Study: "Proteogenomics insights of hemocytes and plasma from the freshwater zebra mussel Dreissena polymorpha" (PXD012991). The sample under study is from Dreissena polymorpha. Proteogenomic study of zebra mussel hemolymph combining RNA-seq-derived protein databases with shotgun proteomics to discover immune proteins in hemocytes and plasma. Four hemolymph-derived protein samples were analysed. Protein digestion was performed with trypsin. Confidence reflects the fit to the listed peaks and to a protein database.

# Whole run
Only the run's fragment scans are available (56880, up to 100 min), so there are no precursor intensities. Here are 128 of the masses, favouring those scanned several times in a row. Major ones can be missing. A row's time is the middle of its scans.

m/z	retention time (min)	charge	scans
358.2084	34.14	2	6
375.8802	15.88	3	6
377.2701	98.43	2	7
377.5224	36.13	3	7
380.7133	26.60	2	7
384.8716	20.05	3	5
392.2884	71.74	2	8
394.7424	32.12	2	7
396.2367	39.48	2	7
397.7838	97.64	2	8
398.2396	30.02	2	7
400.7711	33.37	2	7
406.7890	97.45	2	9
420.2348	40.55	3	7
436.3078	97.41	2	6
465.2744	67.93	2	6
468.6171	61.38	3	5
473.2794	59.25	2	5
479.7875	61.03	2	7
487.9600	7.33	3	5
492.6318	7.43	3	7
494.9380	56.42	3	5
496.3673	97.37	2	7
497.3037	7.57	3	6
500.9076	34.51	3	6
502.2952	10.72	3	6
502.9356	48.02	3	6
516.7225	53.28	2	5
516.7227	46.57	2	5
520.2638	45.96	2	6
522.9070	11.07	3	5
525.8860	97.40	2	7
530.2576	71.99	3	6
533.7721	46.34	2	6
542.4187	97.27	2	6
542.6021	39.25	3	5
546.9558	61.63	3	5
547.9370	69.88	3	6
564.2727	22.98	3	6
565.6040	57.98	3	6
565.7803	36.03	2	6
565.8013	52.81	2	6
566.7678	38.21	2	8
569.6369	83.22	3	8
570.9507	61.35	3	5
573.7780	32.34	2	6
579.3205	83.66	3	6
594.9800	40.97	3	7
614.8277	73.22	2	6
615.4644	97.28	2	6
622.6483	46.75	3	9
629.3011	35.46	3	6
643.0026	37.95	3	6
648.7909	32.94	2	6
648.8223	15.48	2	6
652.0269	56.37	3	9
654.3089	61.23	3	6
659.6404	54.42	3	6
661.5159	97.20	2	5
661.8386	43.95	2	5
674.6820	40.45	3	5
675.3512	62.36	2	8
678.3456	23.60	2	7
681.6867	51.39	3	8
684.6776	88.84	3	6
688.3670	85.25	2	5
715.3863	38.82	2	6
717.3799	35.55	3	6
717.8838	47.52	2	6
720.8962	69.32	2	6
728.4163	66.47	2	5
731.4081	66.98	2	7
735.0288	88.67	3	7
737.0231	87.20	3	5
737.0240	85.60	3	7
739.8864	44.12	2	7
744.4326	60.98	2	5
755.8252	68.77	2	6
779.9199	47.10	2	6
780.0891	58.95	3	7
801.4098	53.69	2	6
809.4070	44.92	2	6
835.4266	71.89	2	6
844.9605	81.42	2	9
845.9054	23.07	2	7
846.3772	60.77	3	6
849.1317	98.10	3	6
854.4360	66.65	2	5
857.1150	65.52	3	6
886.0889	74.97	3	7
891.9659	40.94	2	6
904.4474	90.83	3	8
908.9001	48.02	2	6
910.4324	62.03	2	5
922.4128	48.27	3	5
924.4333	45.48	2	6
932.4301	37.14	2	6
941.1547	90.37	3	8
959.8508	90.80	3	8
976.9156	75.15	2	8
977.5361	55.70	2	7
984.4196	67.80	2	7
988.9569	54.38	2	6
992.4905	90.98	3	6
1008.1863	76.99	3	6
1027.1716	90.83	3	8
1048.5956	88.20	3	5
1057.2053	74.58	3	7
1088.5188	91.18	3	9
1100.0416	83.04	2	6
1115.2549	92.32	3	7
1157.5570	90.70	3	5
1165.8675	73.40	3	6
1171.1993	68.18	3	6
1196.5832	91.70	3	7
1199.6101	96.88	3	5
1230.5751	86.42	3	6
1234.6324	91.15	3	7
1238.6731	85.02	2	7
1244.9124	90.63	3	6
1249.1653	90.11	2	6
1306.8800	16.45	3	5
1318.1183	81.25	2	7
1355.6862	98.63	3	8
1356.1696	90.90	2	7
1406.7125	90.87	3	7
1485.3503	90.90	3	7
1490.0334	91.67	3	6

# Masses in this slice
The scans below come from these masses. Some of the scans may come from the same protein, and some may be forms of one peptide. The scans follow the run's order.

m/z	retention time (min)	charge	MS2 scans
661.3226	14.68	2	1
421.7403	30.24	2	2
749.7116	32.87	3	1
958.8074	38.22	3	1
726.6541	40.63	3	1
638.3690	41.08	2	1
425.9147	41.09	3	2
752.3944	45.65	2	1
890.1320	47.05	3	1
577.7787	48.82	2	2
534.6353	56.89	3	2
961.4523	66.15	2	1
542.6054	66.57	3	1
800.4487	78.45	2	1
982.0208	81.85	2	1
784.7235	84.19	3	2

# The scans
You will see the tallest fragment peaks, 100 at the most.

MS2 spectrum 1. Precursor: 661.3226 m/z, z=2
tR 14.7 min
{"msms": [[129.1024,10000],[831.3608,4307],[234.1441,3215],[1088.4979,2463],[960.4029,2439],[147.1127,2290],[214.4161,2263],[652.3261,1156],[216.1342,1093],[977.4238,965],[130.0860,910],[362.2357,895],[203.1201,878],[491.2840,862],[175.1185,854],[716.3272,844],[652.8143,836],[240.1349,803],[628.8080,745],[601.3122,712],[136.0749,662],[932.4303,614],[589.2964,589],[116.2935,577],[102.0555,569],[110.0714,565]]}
Interpretation: RAPFEDDEKSK
ID confidence: secure, 99%
Peak annotations:
ion	m/z
y1	147.1127
y2	234.1441
y3	362.2357
y4	491.2840
b5	601.3122
b6	716.3272
b7	831.3608
b8	960.4029
b9	1088.4979
y1-H2O	129.1024
y1-NH3	130.0860
y2-H2O	216.1342
prec-H2O++	652.3261
prec-NH3++	652.8143
E immonium	102.0555

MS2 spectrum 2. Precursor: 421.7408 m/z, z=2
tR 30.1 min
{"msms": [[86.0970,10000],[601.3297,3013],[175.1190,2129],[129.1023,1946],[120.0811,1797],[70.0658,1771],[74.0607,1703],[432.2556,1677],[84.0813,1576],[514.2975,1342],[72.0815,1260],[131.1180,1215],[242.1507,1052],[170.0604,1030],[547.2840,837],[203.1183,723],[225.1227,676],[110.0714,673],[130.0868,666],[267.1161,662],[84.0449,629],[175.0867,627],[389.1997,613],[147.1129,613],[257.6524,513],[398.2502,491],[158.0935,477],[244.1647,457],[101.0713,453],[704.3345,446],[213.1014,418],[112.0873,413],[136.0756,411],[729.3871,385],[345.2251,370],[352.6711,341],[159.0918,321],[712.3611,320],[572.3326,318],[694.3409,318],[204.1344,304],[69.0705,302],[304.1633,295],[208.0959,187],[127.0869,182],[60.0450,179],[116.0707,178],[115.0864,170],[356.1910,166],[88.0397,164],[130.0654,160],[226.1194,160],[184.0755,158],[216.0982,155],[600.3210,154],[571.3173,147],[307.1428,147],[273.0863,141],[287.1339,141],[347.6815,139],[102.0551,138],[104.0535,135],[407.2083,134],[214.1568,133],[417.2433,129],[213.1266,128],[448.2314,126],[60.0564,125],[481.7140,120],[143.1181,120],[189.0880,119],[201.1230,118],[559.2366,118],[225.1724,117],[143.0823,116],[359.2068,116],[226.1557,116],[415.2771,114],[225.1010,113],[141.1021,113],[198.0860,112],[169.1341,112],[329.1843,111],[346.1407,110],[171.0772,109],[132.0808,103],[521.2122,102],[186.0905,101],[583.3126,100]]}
Interpretation: IQSPIER
ID confidence: secure, 99%
Peak annotations:
ion	m/z
y1	175.1190
y2	304.1633
y3	417.2433
y4	514.2975
y4++	257.6524
y5	601.3297
y6	729.3871
b2	242.1507
b3	329.1843
y1-NH3	158.0935
y2-NH3	287.1339
y6-NH3	712.3611
y6-H2O++	356.1910
b2-NH3	225.1227
a2	214.1568
int(QS-H2O)	198.0860
int(QS)	216.0982
S immonium	60.0450
P immonium	70.0658
E-H2O immonium	84.0449
L/I immonium	86.0970
Q immonium	101.0713
E immonium	102.0551
R-NH3 immonium	112.0873

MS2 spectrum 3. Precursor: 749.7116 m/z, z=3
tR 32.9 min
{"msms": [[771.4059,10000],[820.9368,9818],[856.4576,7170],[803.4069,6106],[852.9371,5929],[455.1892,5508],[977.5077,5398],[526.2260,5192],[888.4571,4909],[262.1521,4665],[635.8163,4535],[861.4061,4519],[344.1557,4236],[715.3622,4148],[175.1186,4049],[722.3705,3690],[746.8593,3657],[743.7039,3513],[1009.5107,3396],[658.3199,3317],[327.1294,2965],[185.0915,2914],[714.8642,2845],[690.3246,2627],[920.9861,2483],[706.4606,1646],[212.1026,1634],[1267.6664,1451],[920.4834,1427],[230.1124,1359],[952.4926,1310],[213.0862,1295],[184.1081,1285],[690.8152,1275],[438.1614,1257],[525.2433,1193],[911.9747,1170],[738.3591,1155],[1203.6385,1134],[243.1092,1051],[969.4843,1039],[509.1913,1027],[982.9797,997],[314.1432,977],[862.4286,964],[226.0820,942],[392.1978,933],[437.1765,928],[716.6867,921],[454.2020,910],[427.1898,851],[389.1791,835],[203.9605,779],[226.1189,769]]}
Interpretation: QTNQAVLISM[Oxidation]QRPGSQTESR
ID confidence: secure, 99%
Peak annotations:
ion	m/z
y1	175.1186
y2	262.1521
y8	861.4061
y12++	690.3246
y13++	746.8593
y14++	803.4069
y15++	852.9371
y16++	888.4571
y17++	952.4926
y18++	1009.5107
b2	230.1124
b3	344.1557
y12-CH4SO++	658.3199
y13-CH4SO++	714.8642
y13-NH3++	738.3591
y14-CH4SO++	771.4059
y15-CH4SO++	820.9368
y16-CH4SO++	856.4576
y17-CH4SO++	920.4834
y18-CH4SO++	977.5077
b2-H2O	212.1026
b2-NH3	213.0862
b3-NH3	327.1294
b4-H2O	454.2020
b4-NH3	455.1892
b5-H2O	525.2433
b5-NH3	526.2260
prec-H2O+++	743.7039
int(NQ)	243.1092
int(NQA)	314.1432
y13-CH4SO++ 13C	715.3622
y17-CH4SO++ 13C	920.9861

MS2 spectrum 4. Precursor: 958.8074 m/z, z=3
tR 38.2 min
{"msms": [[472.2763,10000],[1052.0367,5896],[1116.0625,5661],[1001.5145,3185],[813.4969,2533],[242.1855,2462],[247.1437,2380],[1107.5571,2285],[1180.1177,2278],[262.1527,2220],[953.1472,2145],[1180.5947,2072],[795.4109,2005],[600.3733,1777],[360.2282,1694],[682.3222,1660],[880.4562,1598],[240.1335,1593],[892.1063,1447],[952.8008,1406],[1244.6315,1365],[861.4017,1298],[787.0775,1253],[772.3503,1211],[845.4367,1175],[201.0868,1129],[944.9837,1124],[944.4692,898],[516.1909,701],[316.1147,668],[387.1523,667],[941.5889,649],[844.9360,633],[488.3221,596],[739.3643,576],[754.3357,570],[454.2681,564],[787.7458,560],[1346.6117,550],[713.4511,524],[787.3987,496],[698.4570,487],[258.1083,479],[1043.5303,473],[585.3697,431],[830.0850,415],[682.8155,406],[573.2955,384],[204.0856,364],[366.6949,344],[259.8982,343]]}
Interpretation: AEGEEKQTNQAVLISMQRPGSQTESR
ID confidence: secure, 99%
Peak annotations:
ion	m/z
y2	262.1527
y8	861.4017
y10++	573.2955
y12++	682.3222
y14++	795.4109
y15++	844.9360
y16++	880.4562
y18++	1001.5145
y19++	1052.0367
y20++	1116.0625
y21++	1180.1177
y22++	1244.6315
y24+++	892.1063
b2	201.0868
b3	258.1083
b4	387.1523
b5	516.1909
b7	772.3503
y12-NH3	1346.6117
y19-NH3++	1043.5303
y20-NH3++	1107.5571
b7-H2O	754.3357
prec-H2O+++	952.8008
prec-NH3+++	953.1472
int(EGE)	316.1147
y15++ 13C	845.4367

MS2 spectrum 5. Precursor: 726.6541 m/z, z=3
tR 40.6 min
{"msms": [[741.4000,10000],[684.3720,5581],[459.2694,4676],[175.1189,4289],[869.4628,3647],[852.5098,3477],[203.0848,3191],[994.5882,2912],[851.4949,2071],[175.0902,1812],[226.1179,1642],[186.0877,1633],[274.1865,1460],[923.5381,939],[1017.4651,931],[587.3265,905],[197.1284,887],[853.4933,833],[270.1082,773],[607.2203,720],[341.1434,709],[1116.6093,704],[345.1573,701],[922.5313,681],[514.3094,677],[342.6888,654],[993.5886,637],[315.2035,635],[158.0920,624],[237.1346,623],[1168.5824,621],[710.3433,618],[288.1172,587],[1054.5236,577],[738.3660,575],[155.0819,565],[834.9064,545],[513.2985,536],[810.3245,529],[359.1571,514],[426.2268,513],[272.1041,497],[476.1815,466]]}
Interpretation: MAMSADMAGGSGGGQQGPQGQVR
ID confidence: secure, 99%
Peak annotations:
ion	m/z
y1	175.1189
y2	274.1865
y4	459.2694
y5	587.3265
y6	684.3720
y6++	342.6888
y7	741.4000
y8	869.4628
y12	1168.5824
b2	203.0848
b6	607.2203
y1-NH3	158.0920
a2	175.0902
int(GP)	155.0819
int(GQ)	186.0877
int(PQ)	226.1179
Probable co-eluting peptide: ADTAVAAPVAAPTPAK [z=2] - b3 288.1172, y3 315.2035, b4 359.1571, y9 851.4949, y10 922.5313

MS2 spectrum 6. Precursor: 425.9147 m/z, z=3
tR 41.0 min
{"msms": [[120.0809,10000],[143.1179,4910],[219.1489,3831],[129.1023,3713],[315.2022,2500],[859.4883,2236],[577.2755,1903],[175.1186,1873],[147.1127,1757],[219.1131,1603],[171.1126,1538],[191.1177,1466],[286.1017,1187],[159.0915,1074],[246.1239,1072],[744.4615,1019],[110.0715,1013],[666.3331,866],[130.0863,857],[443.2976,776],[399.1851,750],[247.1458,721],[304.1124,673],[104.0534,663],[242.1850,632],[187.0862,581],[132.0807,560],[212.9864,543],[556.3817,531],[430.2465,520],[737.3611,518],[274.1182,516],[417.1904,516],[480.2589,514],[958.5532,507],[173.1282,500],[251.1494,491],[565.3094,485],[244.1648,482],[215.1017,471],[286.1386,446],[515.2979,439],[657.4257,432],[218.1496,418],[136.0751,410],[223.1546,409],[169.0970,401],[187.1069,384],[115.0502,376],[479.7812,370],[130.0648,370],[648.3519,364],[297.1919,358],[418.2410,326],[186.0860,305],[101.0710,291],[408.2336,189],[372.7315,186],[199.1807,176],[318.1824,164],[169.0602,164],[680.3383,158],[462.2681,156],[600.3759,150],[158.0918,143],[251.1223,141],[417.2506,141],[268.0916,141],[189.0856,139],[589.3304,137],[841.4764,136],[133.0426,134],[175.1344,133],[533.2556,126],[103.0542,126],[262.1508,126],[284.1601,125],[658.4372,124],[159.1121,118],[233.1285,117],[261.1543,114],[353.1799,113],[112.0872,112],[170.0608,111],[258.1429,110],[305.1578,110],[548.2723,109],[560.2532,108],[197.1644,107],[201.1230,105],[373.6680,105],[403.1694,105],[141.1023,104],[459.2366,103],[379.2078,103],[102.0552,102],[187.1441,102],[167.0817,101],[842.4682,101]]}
Interpretation: VFAVDSTLKPAK
ID confidence: secure, 99%
Peak annotations:
ion	m/z
y1	147.1127
y2	218.1496
y3	315.2022
y4	443.2976
y5	556.3817
y6	657.4257
y7	744.4615
y7++	372.7315
y8	859.4883
y8++	430.2465
y9	958.5532
y9++	479.7812
y10++	515.2979
b2	247.1458
b3	318.1824
b4	417.2506
b11++	565.3094
y1-H2O	129.1023
y1-NH3	130.0863
y2-NH3	201.1230
y3-H2O	297.1919
y8-H2O	841.4764
y8-NH3	842.4682
a2	219.1489
int(PA-CO)	141.1023
int(AV-CO)	143.1179
int(PA)	169.0970
int(AV)	171.1126
int(VD-CO)	187.1069
int(ST)	189.0856
int(FA-CO)	191.1177
int(VD)	215.1017
int(FA)	219.1131
int(LK)	242.1850
int(DST-H2O)	286.1017
int(AVD)	286.1386
int(DST)	304.1124
F immonium	120.0809

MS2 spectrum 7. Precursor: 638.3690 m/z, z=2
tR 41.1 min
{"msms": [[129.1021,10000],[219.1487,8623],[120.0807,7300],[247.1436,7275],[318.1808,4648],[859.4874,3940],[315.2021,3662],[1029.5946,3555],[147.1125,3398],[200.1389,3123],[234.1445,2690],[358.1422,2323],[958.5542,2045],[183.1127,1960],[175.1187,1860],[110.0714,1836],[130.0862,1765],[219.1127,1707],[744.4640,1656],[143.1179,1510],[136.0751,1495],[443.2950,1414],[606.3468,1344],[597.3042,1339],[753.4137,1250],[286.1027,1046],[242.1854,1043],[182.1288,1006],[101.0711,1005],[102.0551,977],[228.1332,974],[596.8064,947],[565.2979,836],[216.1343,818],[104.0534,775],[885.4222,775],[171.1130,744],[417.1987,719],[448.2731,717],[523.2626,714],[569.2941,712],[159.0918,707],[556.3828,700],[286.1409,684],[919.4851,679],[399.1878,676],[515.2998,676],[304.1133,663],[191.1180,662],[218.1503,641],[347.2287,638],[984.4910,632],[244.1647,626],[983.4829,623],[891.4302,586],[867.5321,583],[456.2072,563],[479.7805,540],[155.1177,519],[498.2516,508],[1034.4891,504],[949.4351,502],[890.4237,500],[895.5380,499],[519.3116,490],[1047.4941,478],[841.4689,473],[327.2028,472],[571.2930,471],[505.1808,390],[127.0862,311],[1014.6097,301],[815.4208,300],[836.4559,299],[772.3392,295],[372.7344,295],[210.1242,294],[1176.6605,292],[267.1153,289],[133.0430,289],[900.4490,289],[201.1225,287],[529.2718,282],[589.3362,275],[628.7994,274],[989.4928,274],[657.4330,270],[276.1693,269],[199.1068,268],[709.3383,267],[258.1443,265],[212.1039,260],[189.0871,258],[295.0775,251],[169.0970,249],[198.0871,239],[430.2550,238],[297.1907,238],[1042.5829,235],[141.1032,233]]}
Same neutral mass as scan 6, in a different charge state and at about the same time. Recurring here: scan 6's y5, y6, y7, y7++, y8, y9, y9++ and y10++.
Interpretation: VFAVDSTLKPAK
ID confidence: secure, 99%
Peak annotations:
ion	m/z
y1	147.1125
y2	218.1503
y3	315.2021
y4	443.2950
y5	556.3828
y6	657.4330
y7	744.4640
y7++	372.7344
y8	859.4874
y9	958.5542
y9++	479.7805
y10	1029.5946
y10++	515.2998
y11	1176.6605
b2	247.1436
b3	318.1808
y1-H2O	129.1021
y1-NH3	130.0862
y2-H2O	200.1389
y2-NH3	201.1225
y3-H2O	297.1907
y8-H2O	841.4689
b8-H2O	815.4208
a2	219.1487
int(PA-CO)	141.1032
int(AV-CO)	143.1179
int(PA)	169.0970
int(AV)	171.1130
int(ST)	189.0871
int(FA-CO)	191.1180
int(FA)	219.1127
int(LK)	242.1854
int(DST-H2O)	286.1027
int(AVD)	286.1409
int(DST)	304.1133
int(DSTL)	417.1987
F immonium	120.0807

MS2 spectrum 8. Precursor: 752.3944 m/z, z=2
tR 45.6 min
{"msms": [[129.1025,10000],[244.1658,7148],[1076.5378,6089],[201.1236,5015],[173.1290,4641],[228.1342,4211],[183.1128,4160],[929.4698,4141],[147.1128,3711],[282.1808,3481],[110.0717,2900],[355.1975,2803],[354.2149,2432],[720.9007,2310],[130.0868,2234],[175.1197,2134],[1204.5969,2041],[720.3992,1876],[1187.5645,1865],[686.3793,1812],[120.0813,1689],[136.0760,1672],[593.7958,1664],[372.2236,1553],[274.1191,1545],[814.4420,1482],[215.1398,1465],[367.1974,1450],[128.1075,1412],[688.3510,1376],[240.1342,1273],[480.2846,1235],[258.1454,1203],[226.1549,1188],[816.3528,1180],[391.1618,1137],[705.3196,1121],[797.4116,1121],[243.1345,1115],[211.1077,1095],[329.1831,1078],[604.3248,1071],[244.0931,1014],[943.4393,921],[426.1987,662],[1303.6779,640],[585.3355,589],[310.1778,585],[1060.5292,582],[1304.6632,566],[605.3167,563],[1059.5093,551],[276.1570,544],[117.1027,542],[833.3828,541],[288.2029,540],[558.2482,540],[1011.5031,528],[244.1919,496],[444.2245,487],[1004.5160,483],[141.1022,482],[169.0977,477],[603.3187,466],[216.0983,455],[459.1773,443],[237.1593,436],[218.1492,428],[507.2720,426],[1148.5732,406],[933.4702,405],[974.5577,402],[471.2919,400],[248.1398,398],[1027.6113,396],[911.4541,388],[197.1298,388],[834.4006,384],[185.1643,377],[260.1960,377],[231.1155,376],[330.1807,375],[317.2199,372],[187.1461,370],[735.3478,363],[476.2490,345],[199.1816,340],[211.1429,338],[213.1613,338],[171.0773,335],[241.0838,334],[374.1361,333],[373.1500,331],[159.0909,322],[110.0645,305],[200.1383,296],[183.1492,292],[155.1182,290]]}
Interpretation: VTVQFDQTNVQPK
ID confidence: secure, 99%
Peak annotations:
ion	m/z
y1	147.1128
y2	244.1658
y3	372.2236
y4	471.2919
y5	585.3355
y6	686.3793
y7	814.4420
y8	929.4698
y9	1076.5378
y10	1204.5969
b2	201.1236
y1-H2O	129.1025
y1-NH3	130.0868
y2-H2O	226.1549
y3-H2O	354.2149
y3-NH3	355.1975
y7-NH3	797.4116
y8-H2O	911.4541
y9-NH3	1059.5093
y10-NH3	1187.5645
y10-H2O++	593.7958
b2-H2O	183.1128
b3-H2O	282.1808
a2	173.1290
int(VQ-CO)	200.1383
int(TN)	216.0983
int(VQ)	228.1342
int(DQ)	244.0931
int(TVQ)	329.1831
int(QFD)	391.1618
int(TVQF)	476.2490
F immonium	120.0813

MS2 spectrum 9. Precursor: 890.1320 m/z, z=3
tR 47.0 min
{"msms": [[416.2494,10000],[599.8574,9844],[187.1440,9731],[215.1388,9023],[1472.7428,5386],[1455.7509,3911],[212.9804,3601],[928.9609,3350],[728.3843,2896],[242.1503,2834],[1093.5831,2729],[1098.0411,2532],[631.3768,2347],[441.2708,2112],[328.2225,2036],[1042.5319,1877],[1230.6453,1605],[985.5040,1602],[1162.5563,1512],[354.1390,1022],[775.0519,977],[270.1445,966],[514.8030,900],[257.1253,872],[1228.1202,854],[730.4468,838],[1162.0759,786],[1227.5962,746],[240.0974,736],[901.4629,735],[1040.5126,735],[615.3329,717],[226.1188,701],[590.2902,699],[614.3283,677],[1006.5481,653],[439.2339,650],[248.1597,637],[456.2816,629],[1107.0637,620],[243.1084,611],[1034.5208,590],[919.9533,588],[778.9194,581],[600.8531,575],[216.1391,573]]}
Interpretation: TLLQQNLGDQTPQHSFEVSKPATK at M+1
ID confidence: secure, 98%
Peak annotations:
ion	m/z
y2	248.1597
y4	416.2494
y6	631.3768
y7	730.4468
y9	1006.5481
y10	1093.5831
y11	1230.6453
y13	1455.7509
y13++	728.3843
y17++	928.9609
y18++	985.5040
y19++	1042.5319
b2	215.1388
b3	328.2225
b4	456.2816
y17-H2O++	919.9533
y20-NH3++	1098.0411
y21-NH3++	1162.0759
a2	187.1440
int(PQ)	226.1188
int(LQ)	242.1503
int(QN)	243.1084
int(QQ)	257.1253
int(PAT)	270.1445

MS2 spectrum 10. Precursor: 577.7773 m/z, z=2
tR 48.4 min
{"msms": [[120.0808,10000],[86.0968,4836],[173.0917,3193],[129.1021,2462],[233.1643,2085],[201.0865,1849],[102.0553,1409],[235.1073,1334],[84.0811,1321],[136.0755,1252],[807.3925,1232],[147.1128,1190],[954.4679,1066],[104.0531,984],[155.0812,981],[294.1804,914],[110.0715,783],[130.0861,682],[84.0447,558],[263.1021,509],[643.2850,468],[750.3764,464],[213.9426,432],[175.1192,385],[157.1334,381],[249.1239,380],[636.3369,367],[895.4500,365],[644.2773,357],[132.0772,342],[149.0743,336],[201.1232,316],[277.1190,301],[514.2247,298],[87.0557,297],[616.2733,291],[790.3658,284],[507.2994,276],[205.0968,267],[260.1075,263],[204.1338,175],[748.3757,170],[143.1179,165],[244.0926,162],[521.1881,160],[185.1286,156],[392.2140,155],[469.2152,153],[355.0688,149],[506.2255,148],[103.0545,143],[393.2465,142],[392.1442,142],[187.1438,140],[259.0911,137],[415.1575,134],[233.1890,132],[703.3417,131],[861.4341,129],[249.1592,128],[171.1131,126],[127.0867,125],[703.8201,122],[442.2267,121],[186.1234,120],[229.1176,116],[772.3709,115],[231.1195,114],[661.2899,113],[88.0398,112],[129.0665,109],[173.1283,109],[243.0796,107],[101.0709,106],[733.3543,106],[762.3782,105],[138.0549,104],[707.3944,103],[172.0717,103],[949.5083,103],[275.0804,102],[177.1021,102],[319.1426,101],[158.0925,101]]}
Interpretation: AEFGNENVFK
ID confidence: secure, 99%
Peak annotations:
ion	m/z
y1	147.1128
y2	294.1804
y3	393.2465
y4	507.2994
y5	636.3369
y6	750.3764
y7	807.3925
y8	954.4679
b2	201.0865
y1-H2O	129.1021
y1-NH3	130.0861
y6-NH3	733.3543
y7-NH3	790.3658
a2	173.0917
int(GN)	172.0717
int(FG-CO)	177.1021
int(FG)	205.0968
int(NE)	244.0926
int(EF-CO)	249.1239
int(EF)	277.1190
int(GNEN)	415.1575
E-H2O immonium	84.0447
K-NH3 immonium	84.0811
N immonium	87.0557
E immonium	102.0553
F immonium	120.0808

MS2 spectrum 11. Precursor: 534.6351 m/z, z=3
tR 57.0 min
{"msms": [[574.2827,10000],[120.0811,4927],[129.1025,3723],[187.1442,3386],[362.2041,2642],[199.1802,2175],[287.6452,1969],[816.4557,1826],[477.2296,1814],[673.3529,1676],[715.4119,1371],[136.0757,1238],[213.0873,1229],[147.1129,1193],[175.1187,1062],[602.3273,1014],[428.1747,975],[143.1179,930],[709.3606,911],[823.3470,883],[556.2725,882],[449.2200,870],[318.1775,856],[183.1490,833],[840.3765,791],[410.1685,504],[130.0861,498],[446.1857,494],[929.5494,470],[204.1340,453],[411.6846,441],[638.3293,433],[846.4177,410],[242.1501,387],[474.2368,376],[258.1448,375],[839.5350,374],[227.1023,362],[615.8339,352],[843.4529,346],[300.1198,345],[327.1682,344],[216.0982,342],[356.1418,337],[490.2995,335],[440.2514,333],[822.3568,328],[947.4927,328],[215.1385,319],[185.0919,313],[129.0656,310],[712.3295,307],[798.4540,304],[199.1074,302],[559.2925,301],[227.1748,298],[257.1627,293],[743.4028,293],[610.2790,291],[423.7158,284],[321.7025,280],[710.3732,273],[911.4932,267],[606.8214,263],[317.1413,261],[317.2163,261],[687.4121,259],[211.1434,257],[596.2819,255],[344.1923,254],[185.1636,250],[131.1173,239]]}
Interpretation: TIKFPTAGLVPDSQK
ID confidence: secure, 99%
Peak annotations:
ion	m/z
y1	147.1129
y3	362.2041
y4	477.2296
y5	574.2827
y5++	287.6452
y6	673.3529
y8	843.4529
b2	215.1385
b4	490.2995
b8	816.4557
b9	929.5494
y1-H2O	129.1025
y1-NH3	130.0861
y2-H2O	257.1627
y2-NH3	258.1448
y3-H2O	344.1923
y5-H2O	556.2725
b8-H2O	798.4540
a2	187.1442
int(AG)	129.0656
int(PD-CO)	185.0919
int(PT)	199.1074
int(PD)	213.0873
int(SQ)	216.0982
int(AGL)	242.1501
int(PDS)	300.1198
int(PTAG)	327.1682
int(PDSQ)	428.1747
int(PTAGL)	440.2514
F immonium	120.0811

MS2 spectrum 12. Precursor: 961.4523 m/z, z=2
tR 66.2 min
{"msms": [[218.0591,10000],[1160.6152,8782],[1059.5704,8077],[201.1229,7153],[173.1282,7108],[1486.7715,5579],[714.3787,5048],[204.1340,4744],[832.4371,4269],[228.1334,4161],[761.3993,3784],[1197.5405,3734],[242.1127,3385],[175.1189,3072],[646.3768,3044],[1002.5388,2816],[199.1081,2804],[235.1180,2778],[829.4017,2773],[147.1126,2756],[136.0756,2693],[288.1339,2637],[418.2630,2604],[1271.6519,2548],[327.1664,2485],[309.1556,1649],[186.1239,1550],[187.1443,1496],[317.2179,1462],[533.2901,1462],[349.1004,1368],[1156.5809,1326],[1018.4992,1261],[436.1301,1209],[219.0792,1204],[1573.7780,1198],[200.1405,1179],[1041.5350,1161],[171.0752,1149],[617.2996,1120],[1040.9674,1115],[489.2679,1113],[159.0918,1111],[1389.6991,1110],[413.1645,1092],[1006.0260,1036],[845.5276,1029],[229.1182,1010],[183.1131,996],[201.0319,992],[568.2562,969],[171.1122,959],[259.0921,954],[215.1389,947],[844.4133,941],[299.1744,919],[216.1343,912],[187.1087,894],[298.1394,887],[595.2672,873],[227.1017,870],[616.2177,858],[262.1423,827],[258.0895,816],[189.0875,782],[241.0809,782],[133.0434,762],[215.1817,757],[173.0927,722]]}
Interpretation: GC[Carbamidomethyl]MSPTQTGGLADLDTLGK
ID confidence: secure, 99%
Peak annotations:
ion	m/z
y1	147.1126
y2	204.1340
y3	317.2179
y4	418.2630
y5	533.2901
y6	646.3768
y7	761.3993
y8	832.4371
y10	1002.5388
y11	1059.5704
y12	1160.6152
y14	1389.6991
y15	1486.7715
y16	1573.7780
b2	218.0591
b3	349.1004
b4	436.1301
y2-H2O	186.1239
y2-NH3	187.1087
y13-NH3	1271.6519
y17-NH3++	844.4133
b6-H2O	616.2177
int(GL)	171.1122
int(TL-CO)	187.1443
int(PT)	199.1081
int(DL-CO)	201.1229
int(TL)	215.1389
int(MS)	219.0792
int(GGL)	228.1334
int(DL)	229.1182
int(PTQ-H2O)	309.1556
int(PTQ)	327.1664
C(cam) immonium	133.0434

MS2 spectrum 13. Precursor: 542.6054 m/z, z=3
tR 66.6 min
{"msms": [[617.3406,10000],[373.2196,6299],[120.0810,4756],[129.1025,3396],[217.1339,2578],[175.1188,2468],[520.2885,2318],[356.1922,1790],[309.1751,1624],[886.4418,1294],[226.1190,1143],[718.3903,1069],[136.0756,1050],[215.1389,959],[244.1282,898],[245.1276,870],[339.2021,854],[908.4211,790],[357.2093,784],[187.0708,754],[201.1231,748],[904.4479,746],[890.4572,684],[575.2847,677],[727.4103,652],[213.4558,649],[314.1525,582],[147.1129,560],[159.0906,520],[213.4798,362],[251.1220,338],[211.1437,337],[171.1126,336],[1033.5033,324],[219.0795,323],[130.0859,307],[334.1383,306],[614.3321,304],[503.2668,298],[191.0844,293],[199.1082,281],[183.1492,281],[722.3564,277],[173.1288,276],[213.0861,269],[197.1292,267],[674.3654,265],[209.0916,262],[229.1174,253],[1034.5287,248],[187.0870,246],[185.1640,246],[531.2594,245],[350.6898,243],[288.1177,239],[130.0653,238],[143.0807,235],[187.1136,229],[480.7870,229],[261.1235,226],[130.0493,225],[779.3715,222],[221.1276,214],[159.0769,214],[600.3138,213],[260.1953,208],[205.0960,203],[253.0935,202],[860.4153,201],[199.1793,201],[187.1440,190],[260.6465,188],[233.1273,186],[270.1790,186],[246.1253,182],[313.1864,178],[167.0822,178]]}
Interpretation: DKLSMFGETPFPTR
ID confidence: secure, 99%
Peak annotations:
ion	m/z
y1	175.1188
y3	373.2196
y3++	187.1136
y4	520.2885
y4++	260.6465
y5	617.3406
y5++	309.1751
y6	718.3903
y8	904.4479
b2	244.1282
b3	357.2093
b5	575.2847
b6	722.3564
b7	779.3715
b8	908.4211
y3-NH3	356.1922
y4-NH3	503.2668
y5-NH3	600.3138
y6-H2O++	350.6898
y8-H2O	886.4418
y9-H2O	1033.5033
b2-H2O	226.1190
b3-H2O	339.2021
int(GE-CO)	159.0769
int(TP-CO)	171.1126
int(LS-CO)	173.1288
int(GE)	187.0708
int(SM-CO)	191.0844
int(TP)	199.1082
int(LS)	201.1231
int(FG)	205.0960
int(PF-CO)	217.1339
int(SM)	219.0795
int(PF)	245.1276
int(GET)	288.1177
int(FGE)	334.1383
F immonium	120.0810

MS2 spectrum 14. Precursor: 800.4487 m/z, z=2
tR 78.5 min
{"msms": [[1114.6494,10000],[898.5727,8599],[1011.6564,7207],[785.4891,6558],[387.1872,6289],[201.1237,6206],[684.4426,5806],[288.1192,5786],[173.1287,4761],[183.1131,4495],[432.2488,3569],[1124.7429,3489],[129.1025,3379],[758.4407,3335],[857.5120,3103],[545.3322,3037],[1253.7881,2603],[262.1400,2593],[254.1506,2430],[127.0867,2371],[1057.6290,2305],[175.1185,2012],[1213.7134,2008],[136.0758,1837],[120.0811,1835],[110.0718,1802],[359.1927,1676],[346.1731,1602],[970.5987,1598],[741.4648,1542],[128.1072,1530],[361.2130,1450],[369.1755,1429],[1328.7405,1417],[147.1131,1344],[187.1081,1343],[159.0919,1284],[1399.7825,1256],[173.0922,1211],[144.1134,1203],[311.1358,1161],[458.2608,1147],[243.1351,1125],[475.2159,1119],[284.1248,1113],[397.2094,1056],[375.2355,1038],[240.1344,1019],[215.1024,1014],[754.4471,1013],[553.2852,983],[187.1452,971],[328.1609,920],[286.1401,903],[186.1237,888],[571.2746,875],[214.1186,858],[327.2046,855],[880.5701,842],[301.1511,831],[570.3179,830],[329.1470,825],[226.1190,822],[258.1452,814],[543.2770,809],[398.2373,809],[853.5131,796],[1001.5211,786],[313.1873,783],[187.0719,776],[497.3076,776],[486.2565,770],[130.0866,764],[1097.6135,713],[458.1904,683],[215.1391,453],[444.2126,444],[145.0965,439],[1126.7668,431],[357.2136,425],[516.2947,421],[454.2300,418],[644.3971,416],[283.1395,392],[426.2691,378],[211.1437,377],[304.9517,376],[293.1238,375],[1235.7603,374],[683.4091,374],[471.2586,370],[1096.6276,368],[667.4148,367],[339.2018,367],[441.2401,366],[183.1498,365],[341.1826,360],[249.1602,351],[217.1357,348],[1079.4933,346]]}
Interpretation: VTADVGSLVNVLAVDK
ID confidence: secure, 99%
Peak annotations:
ion	m/z
y1	147.1131
y2	262.1400
y3	361.2130
y4	432.2488
y5	545.3322
y6	644.3971
y7	758.4407
y8	857.5120
y9	970.5987
y10	1057.6290
y11	1114.6494
y12	1213.7134
y13	1328.7405
y14	1399.7825
b2	201.1237
b4	387.1872
b5	486.2565
b6	543.2770
y1-H2O	129.1025
y1-NH3	130.0866
y11-H2O	1096.6276
y11-NH3	1097.6135
b2-H2O	183.1131
b3-H2O	254.1506
b4-H2O	369.1755
a2	173.1287
a4	359.1927
a5	458.2608
int(GSL-H2O)	240.1344
int(GSL)	258.1452
int(ADV)	286.1401
int(TAD)	288.1192
int(VNV)	313.1873
int(LVN)	327.2046
int(VGSL)	357.2136
int(NVLA)	398.2373
int(LVNV)	426.2691

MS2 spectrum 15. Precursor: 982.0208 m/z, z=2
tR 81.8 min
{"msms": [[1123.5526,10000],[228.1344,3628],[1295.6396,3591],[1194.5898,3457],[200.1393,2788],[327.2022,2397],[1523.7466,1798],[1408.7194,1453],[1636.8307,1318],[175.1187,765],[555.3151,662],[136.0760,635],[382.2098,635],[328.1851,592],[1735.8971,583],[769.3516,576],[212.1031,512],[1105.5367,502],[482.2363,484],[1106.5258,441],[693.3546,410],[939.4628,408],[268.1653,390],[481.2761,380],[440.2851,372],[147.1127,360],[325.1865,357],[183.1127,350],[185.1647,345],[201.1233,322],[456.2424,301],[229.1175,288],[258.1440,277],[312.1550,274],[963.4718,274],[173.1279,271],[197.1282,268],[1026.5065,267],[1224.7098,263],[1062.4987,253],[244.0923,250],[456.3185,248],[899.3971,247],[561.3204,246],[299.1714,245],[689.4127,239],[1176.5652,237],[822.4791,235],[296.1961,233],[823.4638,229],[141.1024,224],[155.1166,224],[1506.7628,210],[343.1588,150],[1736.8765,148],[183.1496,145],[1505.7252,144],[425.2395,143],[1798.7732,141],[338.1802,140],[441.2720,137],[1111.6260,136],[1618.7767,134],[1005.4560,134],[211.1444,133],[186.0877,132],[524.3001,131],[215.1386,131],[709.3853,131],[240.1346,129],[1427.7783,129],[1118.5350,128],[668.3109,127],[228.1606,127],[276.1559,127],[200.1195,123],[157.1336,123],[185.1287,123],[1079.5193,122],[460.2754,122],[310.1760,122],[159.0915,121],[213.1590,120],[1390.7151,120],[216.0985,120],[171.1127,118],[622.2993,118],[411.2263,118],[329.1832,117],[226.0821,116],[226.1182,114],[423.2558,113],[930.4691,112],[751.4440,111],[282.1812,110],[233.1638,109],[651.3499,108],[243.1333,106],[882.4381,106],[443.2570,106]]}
Interpretation: NIVLDLTAPSGITWGSYR
ID confidence: secure, 99%
Peak annotations:
ion	m/z
y1	175.1187
y2	338.1802
y4	482.2363
y5	668.3109
y6	769.3516
y7	882.4381
y8	939.4628
y9	1026.5065
y10	1123.5526
y11	1194.5898
y12	1295.6396
y13	1408.7194
y14	1523.7466
y15	1636.8307
y16	1735.8971
b2	228.1344
b3	327.2022
b4	440.2851
b5	555.3151
y10-H2O	1105.5367
y10-NH3	1106.5258
y11-H2O	1176.5652
y13-H2O	1390.7151
y14-H2O	1505.7252
b3-NH3	310.1760
b4-NH3	423.2558
b7-H2O	751.4440
b8-H2O	822.4791
b8-NH3	823.4638
a2	200.1393
int(GI)	171.1127
int(IV-CO)	185.1647
int(LT-H2O)	197.1282
int(LD-CO)	201.1233
int(IV)	213.1590
int(LT)	215.1386
int(LD)	229.1175
int(SGI-H2O)	240.1346
int(SGI)	258.1440
int(VLD)	328.1851
int(IVLD)	441.2720
int(PSGIT)	456.2424
Y immonium	136.0760
W immonium	159.0915

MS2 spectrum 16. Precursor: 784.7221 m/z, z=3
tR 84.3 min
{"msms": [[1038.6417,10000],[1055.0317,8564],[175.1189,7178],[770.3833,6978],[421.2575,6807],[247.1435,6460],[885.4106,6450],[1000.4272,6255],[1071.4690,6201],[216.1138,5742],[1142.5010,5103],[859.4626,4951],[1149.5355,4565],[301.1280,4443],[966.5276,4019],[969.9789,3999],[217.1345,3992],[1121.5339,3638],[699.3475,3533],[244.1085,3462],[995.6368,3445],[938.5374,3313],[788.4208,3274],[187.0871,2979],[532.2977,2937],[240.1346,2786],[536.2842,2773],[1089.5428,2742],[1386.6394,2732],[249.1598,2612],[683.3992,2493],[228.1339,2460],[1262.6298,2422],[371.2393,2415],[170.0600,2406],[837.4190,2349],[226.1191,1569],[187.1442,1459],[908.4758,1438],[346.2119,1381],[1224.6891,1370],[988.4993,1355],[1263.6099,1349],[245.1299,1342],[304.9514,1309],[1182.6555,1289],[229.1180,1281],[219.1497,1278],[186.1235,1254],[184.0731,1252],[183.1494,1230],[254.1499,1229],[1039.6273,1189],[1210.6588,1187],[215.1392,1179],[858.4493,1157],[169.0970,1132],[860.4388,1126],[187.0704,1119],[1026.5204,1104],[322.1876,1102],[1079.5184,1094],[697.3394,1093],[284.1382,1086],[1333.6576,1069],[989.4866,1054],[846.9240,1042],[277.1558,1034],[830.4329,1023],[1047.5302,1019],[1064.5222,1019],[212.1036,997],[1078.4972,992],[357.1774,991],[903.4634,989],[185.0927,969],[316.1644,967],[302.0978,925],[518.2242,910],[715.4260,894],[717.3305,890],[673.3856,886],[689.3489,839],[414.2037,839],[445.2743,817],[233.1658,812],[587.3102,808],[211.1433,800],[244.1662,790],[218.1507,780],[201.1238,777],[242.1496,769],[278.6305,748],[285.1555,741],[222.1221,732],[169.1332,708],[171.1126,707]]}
Interpretation: GWGIIRPWPFAADDAYDVFR
ID confidence: secure, 99%
Peak annotations:
ion	m/z
y1	175.1189
y2	322.1876
y3	421.2575
y4	536.2842
y5	699.3475
y6	770.3833
y7	885.4106
y8	1000.4272
y9	1071.4690
y10	1142.5010
y12	1386.6394
y16++	969.9789
y17++	1026.5204
y18++	1055.0317
b2	244.1085
b3	301.1280
b6	683.3992
b8	966.5276
b9++	532.2977
b10	1210.6588
b19++	1089.5428
a2	216.1138
a8	938.5374
a10	1182.6555
int(GI)	171.1126
int(AD)	187.0704
int(PF-CO)	217.1345
int(VF-CO)	219.1497
int(PF)	245.1299
int(VF)	247.1435
int(PW)	284.1382
int(ADD)	302.0978
int(PFA)	316.1644

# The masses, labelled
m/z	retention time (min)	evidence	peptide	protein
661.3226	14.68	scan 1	RAPFEDDEKSK	ADP-ribosylation factor-binding protein GGA1 (A0A9D4DDT2)
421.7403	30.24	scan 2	IQSPIER	ADP-ribosylation factor-binding protein GGA1 (A0A9D4DDT2)
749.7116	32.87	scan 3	QTNQAVLISM[Oxidation]QRPGSQTESR	Uncharacterized protein (A0A9D4K9F4)
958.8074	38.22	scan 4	AEGEEKQTNQAVLISMQRPGSQTESR	Uncharacterized protein (A0A9D4K9F4)
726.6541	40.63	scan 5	MAMSADMAGGSGGGQQGPQGQVR	Uncharacterized protein (A0A9D4K9F4)
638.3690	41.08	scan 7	VFAVDSTLKPAK	Uncharacterized protein (A0A9D4K9F4)
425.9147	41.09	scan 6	VFAVDSTLKPAK	Uncharacterized protein (A0A9D4K9F4)
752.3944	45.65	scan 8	VTVQFDQTNVQPK	Uncharacterized protein (A0A9D4K9F4)
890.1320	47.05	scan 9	TLLQQNLGDQTPQHSFEVSKPATK at M+1	ADP-ribosylation factor-binding protein GGA1 (A0A9D4DDT2)
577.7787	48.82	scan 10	AEFGNENVFK	Uncharacterized protein (A0A9D4K9F4)
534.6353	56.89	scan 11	TIKFPTAGLVPDSQK	Uncharacterized protein (A0A9D4K9F4)
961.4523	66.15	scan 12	GC[Carbamidomethyl]MSPTQTGGLADLDTLGK	ADP-ribosylation factor-binding protein GGA1 (A0A9D4DDT2)
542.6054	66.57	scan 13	DKLSMFGETPFPTR	Uncharacterized protein (A0A9D4K9F4)
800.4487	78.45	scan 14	VTADVGSLVNVLAVDK	Uncharacterized protein (A0A9D4K9F4)
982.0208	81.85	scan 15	NIVLDLTAPSGITWGSYR	Uncharacterized protein (A0A9D4K9F4)
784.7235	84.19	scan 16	GWGIIRPWPFAADDAYDVFR	Uncharacterized protein (A0A9D4K9F4)

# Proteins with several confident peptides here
- Scans 1, 2, 9 and 12: 4 peptides of ADP-ribosylation factor-binding protein GGA1 (DPMN_181574, A0A9D4DDT2). These scans cover residues 55-61, 161-171 and 468-510 of its 684 residues.
- Scans 3, 4, 5, 6, 7, 8, 10, 11, 13, 14, 15 and 16: 11 peptides of Uncharacterized protein (DPMN_108715, A0A9D4K9F4). These scans cover residues 123-140, 185-196, 490-499, 606-618, 625-640, 658-691, 729-751 and 925-965 of its 1146 residues.